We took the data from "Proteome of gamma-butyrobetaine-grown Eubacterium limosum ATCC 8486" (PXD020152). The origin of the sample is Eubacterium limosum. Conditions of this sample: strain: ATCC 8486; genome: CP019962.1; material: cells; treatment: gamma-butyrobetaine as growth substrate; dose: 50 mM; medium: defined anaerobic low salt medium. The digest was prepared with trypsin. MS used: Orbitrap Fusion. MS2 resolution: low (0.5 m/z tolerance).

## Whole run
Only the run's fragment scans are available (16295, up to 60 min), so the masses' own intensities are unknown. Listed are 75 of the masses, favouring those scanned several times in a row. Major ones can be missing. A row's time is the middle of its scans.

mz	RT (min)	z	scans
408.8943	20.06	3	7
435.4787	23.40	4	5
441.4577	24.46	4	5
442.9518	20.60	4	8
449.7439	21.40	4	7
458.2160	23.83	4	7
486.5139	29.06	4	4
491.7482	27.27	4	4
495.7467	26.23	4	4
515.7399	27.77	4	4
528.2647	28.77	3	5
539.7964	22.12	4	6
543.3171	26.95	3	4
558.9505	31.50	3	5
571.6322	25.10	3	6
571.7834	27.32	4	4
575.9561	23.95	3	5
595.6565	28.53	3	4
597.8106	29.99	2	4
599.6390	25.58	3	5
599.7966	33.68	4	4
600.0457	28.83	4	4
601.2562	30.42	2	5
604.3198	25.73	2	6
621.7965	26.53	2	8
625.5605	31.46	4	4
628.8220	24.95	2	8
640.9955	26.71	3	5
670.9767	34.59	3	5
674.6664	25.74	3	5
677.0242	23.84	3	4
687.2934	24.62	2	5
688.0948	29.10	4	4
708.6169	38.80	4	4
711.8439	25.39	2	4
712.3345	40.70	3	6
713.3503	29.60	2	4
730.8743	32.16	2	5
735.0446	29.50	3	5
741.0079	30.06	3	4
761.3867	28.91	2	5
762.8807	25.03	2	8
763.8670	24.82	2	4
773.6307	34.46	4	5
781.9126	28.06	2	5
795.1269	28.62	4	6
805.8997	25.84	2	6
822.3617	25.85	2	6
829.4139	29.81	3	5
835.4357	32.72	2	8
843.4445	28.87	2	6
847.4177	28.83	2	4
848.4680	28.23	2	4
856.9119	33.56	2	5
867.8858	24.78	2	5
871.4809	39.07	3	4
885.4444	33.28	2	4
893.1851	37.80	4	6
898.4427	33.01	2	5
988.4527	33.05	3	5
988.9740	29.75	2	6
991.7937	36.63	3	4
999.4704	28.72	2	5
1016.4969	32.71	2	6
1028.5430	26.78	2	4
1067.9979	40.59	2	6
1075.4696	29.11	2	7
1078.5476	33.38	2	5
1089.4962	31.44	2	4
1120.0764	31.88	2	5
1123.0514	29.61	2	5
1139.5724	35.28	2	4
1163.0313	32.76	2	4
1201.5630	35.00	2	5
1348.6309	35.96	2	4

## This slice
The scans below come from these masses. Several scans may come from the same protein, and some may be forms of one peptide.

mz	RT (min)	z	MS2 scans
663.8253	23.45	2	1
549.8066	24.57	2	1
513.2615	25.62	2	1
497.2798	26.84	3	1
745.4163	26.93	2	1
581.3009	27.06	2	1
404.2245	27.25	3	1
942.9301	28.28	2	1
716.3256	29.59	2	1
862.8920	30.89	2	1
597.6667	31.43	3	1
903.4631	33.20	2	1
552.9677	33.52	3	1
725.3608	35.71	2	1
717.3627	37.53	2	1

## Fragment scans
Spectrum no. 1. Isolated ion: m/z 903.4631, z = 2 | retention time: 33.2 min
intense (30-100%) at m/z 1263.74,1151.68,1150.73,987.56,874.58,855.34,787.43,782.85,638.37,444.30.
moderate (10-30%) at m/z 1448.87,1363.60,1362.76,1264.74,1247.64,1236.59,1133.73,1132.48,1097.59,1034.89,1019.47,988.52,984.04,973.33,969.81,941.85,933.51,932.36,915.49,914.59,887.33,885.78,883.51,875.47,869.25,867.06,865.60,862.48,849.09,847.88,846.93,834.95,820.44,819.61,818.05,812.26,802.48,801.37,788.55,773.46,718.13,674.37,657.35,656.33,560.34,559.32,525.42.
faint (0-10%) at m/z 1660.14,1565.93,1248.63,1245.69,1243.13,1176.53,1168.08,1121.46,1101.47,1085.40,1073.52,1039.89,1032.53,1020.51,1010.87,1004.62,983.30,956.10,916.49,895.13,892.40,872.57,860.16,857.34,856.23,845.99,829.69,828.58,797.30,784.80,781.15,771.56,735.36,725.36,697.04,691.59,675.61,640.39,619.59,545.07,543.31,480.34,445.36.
Peak assignments:
444.30 y4
559.32 y5 +D
674.37 y6 +D
787.43 y7 +L
874.58 y8 +S
987.56 y9 +L
1150.73 y10 +Y
1263.74 y11 +I
1448.87 y13 +GQ
725.36 y13 2+
782.85 y14 2+ +D
543.31 b5
656.33 b6 +I
932.36 b8 +YL
1019.47 b9 +S
1247.64 b11 +LD
1362.76 b12 +D
1245.69 y11-H2O
638.37 b6-H2O
801.37 b7-H2O
445.36 y4 iso1
560.34 y5 iso1
788.55 y7 iso1
875.47 y8 iso1
988.52 y9 iso1
1020.51 b9 iso1
1151.68 y10 iso1
1248.63 b11 iso1
1264.74 y11 iso1
1363.60 b12 iso1
Peptide candidates:
  EIDGQIYLSLDDPSLK (almost certain, 99%)

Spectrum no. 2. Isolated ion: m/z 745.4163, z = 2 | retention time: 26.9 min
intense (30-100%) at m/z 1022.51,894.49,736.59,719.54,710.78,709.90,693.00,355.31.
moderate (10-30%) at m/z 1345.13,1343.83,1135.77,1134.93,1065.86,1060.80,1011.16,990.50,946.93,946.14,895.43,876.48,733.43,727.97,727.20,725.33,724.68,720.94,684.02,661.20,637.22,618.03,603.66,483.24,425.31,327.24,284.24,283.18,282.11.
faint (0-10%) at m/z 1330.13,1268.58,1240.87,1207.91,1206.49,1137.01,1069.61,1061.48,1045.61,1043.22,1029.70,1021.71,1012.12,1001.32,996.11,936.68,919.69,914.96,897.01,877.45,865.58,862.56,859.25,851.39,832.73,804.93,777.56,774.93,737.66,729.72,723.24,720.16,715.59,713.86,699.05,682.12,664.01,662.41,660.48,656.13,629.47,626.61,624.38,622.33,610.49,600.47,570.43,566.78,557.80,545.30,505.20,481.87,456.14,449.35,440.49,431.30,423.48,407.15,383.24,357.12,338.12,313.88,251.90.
Peak assignments:
425.31 y3 +YDK
894.49 y8
1022.51 y9 +K
1135.77 y10 +I
660.48 y12 2+ +IA
355.31 b4
936.68 b10
1065.86 b11 +E
1343.83 b13 +YD
876.48 y8-H2O
919.69 b10-NH3
327.24 a4
440.49 a5
736.59 prec-H2O 2+
895.43 y8 iso1
Peptide candidates:
  GLIAIKPSGVEYDK (almost certain, 99%)

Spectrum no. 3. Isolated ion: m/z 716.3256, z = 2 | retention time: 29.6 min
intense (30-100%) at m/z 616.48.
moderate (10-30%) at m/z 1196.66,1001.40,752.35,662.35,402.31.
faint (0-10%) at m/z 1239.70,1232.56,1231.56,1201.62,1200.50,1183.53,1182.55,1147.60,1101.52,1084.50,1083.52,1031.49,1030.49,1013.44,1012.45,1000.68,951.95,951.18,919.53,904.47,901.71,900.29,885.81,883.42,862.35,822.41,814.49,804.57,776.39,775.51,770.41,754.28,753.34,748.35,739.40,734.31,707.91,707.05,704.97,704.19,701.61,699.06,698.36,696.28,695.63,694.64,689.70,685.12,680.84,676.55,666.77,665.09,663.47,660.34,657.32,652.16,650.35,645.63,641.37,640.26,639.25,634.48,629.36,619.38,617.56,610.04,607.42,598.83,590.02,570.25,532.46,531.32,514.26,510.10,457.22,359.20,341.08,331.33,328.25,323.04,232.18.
Peak assignments:
232.18 y2 +GR
331.33 y3 +V
402.31 y4 +A
531.32 y5 +E
662.35 y6 +M
775.51 y7 +I
904.47 y8 +E
1231.56 y11 +PDD
616.48 y11 2+
1030.49 b9
1101.52 b10 +A
1200.50 b11 +V
514.26 y5-NH3
639.25 b6-H2O
752.35 b7-H2O
883.42 b8-H2O
1012.45 b9-H2O
1083.52 b10-H2O
1182.55 b11-H2O
1239.70 b12-H2O
532.46 y5 iso1
640.26 b6-H2O iso1
663.47 y6 iso1
753.34 b7-H2O iso1
776.39 y7 iso1
1013.44 b9-H2O iso1
1031.49 b9 iso1
1084.50 b10-H2O iso1
1183.53 b11-H2O iso1
1201.62 b11 iso1
1232.56 y11 iso1
Peptide candidates:
  EAPDDEIMEAVGR (almost certain, 99%)

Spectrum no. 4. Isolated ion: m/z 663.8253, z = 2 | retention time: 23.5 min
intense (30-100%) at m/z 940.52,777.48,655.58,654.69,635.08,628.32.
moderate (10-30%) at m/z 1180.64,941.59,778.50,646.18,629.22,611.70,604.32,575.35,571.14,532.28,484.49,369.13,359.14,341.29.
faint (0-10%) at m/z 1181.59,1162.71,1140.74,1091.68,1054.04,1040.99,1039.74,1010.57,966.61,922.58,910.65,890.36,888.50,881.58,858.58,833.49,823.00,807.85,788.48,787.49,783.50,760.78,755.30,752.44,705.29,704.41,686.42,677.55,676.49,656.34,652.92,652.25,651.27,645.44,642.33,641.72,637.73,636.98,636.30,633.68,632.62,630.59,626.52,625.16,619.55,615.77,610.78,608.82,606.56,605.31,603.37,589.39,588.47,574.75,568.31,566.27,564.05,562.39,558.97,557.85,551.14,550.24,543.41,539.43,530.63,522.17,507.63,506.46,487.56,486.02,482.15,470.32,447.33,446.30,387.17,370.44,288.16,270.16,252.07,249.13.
Peak assignments:
446.30 y4
575.35 y5 +E
676.49 y6 +T
777.48 y7 +T
940.52 y8 +Y
1140.74 y10 +TV
571.14 y10 2+
635.08 y11 2+ +E
288.16 b3 +GET
387.17 b4 +V
550.24 b5 +Y
651.27 b6 +T
752.44 b7 +T
881.58 b8 +E
1010.57 b9 +E
1180.64 b11 +AV
922.58 y8-H2O
626.52 y11-H2O 2+
270.16 b3-H2O
369.13 b4-H2O
532.28 b5-H2O
654.69 prec-H2O 2+
551.14 b5 iso1
778.50 y7 iso1
941.59 y8 iso1
1181.59 b11 iso1
Peptide candidates:
  GETVYTTEEAVK (almost certain, 99%)

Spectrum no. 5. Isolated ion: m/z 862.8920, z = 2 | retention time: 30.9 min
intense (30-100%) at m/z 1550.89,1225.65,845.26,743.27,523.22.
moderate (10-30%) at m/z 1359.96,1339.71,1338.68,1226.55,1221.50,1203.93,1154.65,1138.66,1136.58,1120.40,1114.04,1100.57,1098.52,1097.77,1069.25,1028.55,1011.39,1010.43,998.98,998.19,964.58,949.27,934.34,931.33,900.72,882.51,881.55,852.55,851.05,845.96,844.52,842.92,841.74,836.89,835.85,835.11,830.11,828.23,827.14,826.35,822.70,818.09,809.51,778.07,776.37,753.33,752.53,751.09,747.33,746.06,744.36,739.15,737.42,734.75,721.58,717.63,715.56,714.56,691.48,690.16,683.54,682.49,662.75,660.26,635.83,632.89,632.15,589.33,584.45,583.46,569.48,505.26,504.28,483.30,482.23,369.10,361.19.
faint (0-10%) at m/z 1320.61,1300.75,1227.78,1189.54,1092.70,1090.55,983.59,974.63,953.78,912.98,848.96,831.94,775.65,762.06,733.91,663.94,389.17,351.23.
Peak assignments:
361.19 y2 +WR
589.33 y4 +DL
752.53 y5 +Y
881.55 y6 +E
1010.43 y7 +E
1138.66 y8 +Q
1225.65 y9 +S
1338.68 y10 +I
715.56 b6
844.52 b7 +E
1136.58 b9 +EY
1550.89 b12 +DLW
369.10 b3-H2O
482.23 b4-H2O
569.48 b5-H2O
826.35 b7-H2O
753.33 y5 iso1
1011.39 y7 iso1
1226.55 y9 iso1
1339.71 y10 iso1
Peptide candidates:
  EEQISQEEYDLWR (almost certain, 99%)

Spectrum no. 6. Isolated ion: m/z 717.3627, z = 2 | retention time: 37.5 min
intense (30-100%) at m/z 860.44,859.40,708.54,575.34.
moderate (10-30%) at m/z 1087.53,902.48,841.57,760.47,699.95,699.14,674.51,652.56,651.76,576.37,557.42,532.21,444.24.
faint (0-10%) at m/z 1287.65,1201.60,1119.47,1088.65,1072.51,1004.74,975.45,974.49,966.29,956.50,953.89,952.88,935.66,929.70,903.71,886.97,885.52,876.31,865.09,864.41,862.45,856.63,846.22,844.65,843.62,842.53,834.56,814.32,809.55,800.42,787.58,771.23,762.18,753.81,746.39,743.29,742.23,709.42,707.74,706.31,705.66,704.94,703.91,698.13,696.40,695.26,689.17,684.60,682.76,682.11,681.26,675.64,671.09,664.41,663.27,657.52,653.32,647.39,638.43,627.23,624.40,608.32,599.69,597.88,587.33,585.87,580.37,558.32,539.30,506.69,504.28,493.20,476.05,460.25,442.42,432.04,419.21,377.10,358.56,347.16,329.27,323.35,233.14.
Peak assignments:
347.16 y3 +NTI
460.25 y4 +I
575.34 y5 +D
674.51 y6 +V
787.58 y7 +L
902.48 y8 +D
419.21 b4
532.21 b5 +I
647.39 b6 +D
760.47 b7 +L
859.40 b8 +V
974.49 b9 +D
1087.53 b10 +I
329.27 y3-H2O
885.52 y8-NH3
956.50 b9-H2O
504.28 a5
708.54 prec-H2O 2+
576.37 y5 iso1
675.64 y6 iso1
860.44 b8 iso1
Peptide candidates:
  TMADIDLVDINTI (almost certain, 99%)

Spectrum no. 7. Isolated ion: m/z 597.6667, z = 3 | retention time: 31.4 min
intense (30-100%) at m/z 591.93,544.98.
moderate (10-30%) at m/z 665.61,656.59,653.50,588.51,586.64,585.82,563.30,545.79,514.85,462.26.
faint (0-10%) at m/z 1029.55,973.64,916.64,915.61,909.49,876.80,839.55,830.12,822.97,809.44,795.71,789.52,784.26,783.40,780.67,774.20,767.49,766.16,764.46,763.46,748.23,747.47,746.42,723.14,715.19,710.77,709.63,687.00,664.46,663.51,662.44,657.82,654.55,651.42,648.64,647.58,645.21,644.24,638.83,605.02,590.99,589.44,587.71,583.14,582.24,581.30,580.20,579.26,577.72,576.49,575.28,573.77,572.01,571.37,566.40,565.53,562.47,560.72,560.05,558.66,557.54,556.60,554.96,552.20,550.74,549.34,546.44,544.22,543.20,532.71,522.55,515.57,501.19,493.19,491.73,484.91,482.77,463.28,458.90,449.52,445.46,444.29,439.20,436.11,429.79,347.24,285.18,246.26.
Peak assignments:
246.26 y2 +AR
347.24 y3 +T
462.26 y4 +D
575.28 y5 +L
662.44 y6 +S
763.46 y7 +T
915.61 b9
514.85 b10 2+ +L
565.53 b11 2+ +T
665.61 b13 2+ +SL
444.29 y4-H2O
586.64 y11-H2O 2+
656.59 b13-H2O 2+
591.93 prec-H2O 3+
445.46 y4-H2O iso1
463.28 y4 iso1
663.51 y6 iso1
764.46 y7 iso1
Peptide candidates:
  KAVESSISLLTSLDTAR (almost certain, 99%)

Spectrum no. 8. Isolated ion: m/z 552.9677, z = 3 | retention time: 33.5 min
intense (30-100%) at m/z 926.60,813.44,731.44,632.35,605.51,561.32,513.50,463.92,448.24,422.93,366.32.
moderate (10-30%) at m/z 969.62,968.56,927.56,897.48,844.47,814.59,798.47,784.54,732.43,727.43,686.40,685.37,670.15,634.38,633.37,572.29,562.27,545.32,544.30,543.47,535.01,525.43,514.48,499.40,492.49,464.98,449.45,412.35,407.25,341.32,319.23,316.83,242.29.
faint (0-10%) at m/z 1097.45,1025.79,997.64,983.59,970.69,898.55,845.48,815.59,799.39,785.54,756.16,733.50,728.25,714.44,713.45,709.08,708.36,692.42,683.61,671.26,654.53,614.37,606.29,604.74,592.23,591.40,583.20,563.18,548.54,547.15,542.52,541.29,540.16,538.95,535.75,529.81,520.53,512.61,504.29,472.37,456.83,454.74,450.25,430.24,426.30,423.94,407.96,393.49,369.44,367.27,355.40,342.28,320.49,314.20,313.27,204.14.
Peak assignments:
204.14 y2 +GK
319.23 y3 +D
448.24 y4 +E
561.32 y5 +L
632.35 y6 +A
316.83 y6 2+
731.44 y7 +V
366.32 y7 2+
844.47 y8 +I
422.93 y8 2+
472.37 y9 2+ +V
708.36 y13 2+
242.29 b2 +LK
813.44 b7
407.25 b7 2+
926.60 b8 +I
463.92 b8 2+
513.50 b9 2+ +V
605.51 b11 2+ +AL
670.15 b12 2+ +E
727.43 b13 2+ +D
430.24 y4-H2O
544.30 y5-NH3
614.37 y6-H2O
713.45 y7-H2O
547.15 prec-H2O 3+
562.27 y5 iso1
633.37 y6 iso1
732.43 y7 iso1
814.59 b7 iso1
845.48 y8 iso1
927.56 b8 iso1
Peptide candidates:
  LKPEDMVIVALEDGK (almost certain, 99%)

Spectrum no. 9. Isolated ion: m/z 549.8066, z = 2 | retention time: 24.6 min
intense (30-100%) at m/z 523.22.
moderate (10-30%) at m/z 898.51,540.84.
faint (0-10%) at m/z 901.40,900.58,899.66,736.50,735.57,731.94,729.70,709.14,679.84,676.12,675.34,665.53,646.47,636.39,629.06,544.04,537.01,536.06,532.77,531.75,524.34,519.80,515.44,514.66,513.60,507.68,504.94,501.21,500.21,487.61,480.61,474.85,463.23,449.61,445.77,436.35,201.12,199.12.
Peak assignments:
523.22 y5
636.39 y6 +I
898.51 y8 +YV
500.21 y9 2+ +T
463.23 b4
540.84 prec-H2O 2+
524.34 y5 iso1
899.66 y8 iso1
Peptide candidates:
  VTYVISTSTK (almost certain, 99%)

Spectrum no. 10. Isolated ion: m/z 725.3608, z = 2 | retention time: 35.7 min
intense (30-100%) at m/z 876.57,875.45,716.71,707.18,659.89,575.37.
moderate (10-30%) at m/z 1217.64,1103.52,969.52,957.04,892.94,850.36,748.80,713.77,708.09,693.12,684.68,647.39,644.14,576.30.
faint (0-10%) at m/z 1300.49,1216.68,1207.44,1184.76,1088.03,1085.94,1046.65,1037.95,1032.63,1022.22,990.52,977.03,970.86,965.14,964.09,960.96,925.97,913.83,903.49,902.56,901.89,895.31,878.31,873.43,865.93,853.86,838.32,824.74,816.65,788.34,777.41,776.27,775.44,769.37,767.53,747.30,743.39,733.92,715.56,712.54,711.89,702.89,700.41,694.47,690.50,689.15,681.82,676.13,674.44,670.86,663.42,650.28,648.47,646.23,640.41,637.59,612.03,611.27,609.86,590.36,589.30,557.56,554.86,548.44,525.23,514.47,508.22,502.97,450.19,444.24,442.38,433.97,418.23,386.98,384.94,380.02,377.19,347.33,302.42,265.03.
Relative to scan 6, this peptide measures about 16.00 Da heavier. The peaks in common include scan 6's y3, y5, y6 and y8. Shifted by that mass: that scan's b5 to 548.44, b6 to 663.42, b7 to 776.27, b8 to 875.45, b9 to 990.52.
Peak assignments:
347.33 y3 +NTI
575.37 y5 +DI
674.44 y6 +V
902.56 y8 +DL
548.44 b5
663.42 b6 +D
776.27 b7 +L
875.45 b8 +V
990.52 b9 +D
1103.52 b10 +I
1217.64 b11 +N
442.38 y4-H2O
716.71 prec-H2O 2+
576.30 y5 iso1
777.41 b7 iso1
876.57 b8 iso1
903.49 y8 iso1
Peptide candidates:
  TM(+15.99)ADIDLVDINTI (almost certain, 99%)

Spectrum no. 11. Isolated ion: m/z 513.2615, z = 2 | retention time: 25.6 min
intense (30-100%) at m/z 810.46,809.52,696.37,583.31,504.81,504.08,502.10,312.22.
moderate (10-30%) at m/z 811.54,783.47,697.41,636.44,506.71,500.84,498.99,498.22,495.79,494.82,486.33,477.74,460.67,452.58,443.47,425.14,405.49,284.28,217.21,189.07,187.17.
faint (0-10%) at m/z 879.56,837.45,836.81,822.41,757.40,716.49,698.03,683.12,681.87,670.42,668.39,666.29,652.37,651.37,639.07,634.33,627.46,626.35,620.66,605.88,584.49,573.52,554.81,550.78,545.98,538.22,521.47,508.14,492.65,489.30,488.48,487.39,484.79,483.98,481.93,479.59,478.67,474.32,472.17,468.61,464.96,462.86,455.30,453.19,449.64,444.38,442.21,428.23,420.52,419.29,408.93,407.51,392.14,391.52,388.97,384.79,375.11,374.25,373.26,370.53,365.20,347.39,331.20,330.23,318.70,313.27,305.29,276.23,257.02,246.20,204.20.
Peak assignments:
204.20 y2 +GK
305.29 y3 +T
583.31 y5 +DY
696.37 y6 +I
809.52 y7 +I
405.49 y7 2+
217.21 b2 +DT
330.23 b3 +I
443.47 b4 +I
822.41 b7 +DYT
879.56 b8 +G
187.17 y2-NH3
312.22 b3-H2O
189.07 a2
504.08 prec-H2O 2+
444.38 b4 iso1
584.49 y5 iso1
697.41 y6 iso1
Peptide candidates:
  DTIIDYTGK (almost certain, 99%)

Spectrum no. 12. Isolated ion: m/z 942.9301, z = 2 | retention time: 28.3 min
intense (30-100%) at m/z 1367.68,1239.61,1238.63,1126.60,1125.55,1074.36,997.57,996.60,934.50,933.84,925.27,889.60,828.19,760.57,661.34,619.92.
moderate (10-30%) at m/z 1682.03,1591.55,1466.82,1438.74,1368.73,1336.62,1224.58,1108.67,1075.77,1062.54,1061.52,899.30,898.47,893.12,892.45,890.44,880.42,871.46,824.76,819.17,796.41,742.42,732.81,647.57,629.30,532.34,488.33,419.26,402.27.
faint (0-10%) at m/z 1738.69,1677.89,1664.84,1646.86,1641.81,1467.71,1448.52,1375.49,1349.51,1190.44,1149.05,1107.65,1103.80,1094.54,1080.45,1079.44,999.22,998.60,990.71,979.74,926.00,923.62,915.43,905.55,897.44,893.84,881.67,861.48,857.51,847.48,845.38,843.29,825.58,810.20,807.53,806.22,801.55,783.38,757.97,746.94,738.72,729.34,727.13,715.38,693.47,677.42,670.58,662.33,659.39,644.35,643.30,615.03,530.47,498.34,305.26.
Peak assignments:
305.26 y3 +TGK
419.26 y4 +N
532.34 y5 +L
661.34 y6 +E
996.60 y9 +GDY
1125.55 y10 +E
1238.63 y11 +I
619.92 y11 2+
1367.68 y12 +E
1438.74 y13 +A
828.19 y15 2+ +TD
647.57 b6
760.57 b7 +I
889.60 b8 +E
1061.52 b10 +GD
1224.58 b11 +Y
1466.82 b13 +EL
1682.03 b15 +NT
1738.69 b16 +G
402.27 y4-NH3
807.53 y7-NH3
1107.65 y10-H2O
629.30 b6-H2O
742.42 b7-H2O
871.46 b8-H2O
1664.84 b15-NH3
861.48 a8
933.84 prec-H2O 2+
662.33 y6 iso1
890.44 b8 iso1
997.57 y9 iso1
1062.54 b10 iso1
1126.60 y10 iso1
1239.61 y11 iso1
1368.73 y12 iso1
1467.71 b13 iso1
Peptide candidates:
  VMTDAEIEGDYELNTGK (almost certain, 99%)

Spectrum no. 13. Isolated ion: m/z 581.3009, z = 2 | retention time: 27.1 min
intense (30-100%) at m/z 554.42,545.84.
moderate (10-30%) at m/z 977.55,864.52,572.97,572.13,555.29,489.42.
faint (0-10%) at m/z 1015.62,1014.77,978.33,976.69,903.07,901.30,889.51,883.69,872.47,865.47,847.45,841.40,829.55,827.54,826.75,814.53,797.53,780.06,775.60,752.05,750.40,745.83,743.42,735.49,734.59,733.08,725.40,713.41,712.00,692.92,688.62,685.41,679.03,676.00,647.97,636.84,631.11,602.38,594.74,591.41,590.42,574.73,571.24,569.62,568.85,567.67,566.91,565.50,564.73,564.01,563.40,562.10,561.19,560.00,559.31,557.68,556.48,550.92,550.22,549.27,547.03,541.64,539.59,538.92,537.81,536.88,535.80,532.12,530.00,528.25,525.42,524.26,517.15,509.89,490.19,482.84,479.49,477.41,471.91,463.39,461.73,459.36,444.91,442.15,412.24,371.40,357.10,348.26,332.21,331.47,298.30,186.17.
Peak assignments:
348.26 y3 +SNK
477.41 y4 +E
590.42 y5 +L
750.40 y6 +C(+57.02)
864.52 y7 +N
977.55 y8 +L
489.42 y8 2+
545.84 y9 2+ +L
298.30 b3 +ALL
814.53 b7
1015.62 b9 +SN
554.42 b5-H2O
797.53 b7-NH3
572.13 prec-H2O 2+
591.41 y5 iso1
865.47 y7 iso1
Peptide candidates:
  ALLNC(+57.02)LESNK (almost certain, 99%)

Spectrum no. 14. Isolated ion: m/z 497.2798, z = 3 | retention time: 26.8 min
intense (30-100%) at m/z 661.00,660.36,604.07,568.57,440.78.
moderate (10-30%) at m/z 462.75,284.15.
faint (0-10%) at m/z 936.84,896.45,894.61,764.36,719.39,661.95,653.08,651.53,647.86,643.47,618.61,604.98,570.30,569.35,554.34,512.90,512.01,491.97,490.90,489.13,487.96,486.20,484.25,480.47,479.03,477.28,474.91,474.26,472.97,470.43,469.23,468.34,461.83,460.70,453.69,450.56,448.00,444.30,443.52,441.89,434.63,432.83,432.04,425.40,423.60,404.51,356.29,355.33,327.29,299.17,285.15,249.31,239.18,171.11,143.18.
Peak assignments:
448.00 y8 2+
512.01 y9 2+ +K
568.57 y10 2+ +I
604.07 y11 2+ +A
660.36 y12 2+ +I
440.78 y12 3+
171.11 b2 +GL
284.15 b3 +I
355.33 b4 +A
468.34 b5 +I
651.53 y12-H2O 2+
356.29 b4 iso1
Peptide candidates:
  GLIAIKPSGVEYDK (almost certain, 99%)

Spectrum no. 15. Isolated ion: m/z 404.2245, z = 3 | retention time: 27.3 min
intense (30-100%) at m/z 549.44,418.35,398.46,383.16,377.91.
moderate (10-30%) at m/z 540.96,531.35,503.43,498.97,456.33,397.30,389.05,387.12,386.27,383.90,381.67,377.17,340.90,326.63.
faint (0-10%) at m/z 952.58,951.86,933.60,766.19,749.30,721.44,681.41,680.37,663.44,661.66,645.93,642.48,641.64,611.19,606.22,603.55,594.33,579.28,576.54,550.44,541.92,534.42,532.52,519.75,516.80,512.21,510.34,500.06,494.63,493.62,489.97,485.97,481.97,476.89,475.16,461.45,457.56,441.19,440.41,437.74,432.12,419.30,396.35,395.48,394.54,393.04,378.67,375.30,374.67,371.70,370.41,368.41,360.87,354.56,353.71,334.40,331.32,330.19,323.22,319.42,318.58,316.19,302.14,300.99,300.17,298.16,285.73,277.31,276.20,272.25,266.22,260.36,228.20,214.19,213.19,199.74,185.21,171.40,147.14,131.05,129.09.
Peak assignments:
147.14 y1 +K
260.36 y2 +L
331.32 y3 +A
418.35 y4 +S
531.35 y5 +L
456.33 y8 2+ +HNE
549.44 y9 2+ +W
300.17 b2 +LW
680.37 b5 +HNE
340.90 b5 2+
397.30 b6 2+ +L
272.25 a2
398.46 prec-H2O 3+
Peptide candidates:
  LWHNELSALK (almost certain, 99%)

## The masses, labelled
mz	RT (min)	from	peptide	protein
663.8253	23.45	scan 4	GETVYTTEEAVK	carB
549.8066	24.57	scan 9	VTYVISTSTK	carB
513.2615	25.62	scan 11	DTIIDYTGK	carB
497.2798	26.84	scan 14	GLIAIKPSGVEYDK	L-ribulose-5-phosphate 4-epimerase (A0AAC9QUJ2)
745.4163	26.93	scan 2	GLIAIKPSGVEYDK	L-ribulose-5-phosphate 4-epimerase (A0AAC9QUJ2)
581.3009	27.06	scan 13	ALLNC(+57.02)LESNK	carB
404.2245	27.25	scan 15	LWHNELSALK	Transcriptional regulator (A0AAC9QSL1)
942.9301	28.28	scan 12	VMTDAEIEGDYELNTGK	L-ribulose-5-phosphate 4-epimerase (A0AAC9QUJ2)
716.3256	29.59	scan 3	EAPDDEIMEAVGR	carB
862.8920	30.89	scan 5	EEQISQEEYDLWR	Transcriptional regulator (A0AAC9QSL1)
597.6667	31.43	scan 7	KAVESSISLLTSLDTAR	carB
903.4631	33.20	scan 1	EIDGQIYLSLDDPSLK	Transcriptional regulator (A0AAC9QSL1)
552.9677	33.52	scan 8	LKPEDMVIVALEDGK	L-ribulose-5-phosphate 4-epimerase (A0AAC9QUJ2)
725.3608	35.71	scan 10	TM(+15.99)ADIDLVDINTI	carB
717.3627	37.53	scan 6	TMADIDLVDINTI	carB

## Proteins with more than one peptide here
- Scans 1, 5 and 15: 3 peptides of Transcriptional regulator (B2M23_05115, A0AAC9QSL1). These scans cover residues 89-104 and 109-131 of its 157 residues.
- Scans 2, 8, 12 and 14: 3 peptides of L-ribulose-5-phosphate 4-epimerase (B2M23_10635, A0AAC9QUJ2). These scans cover residues 37-65 and 131-147 of its 232 residues.
- Scans 3, 4, 6, 7, 9, 10, 11 and 13: 7 peptides of Carbamoyl phosphate synthase large chain (carB, A0AAC9QTF9). These scans cover residues 414-426, 687-698, 801-809, 1006-1015 and 1029-1068 of its 1068 residues.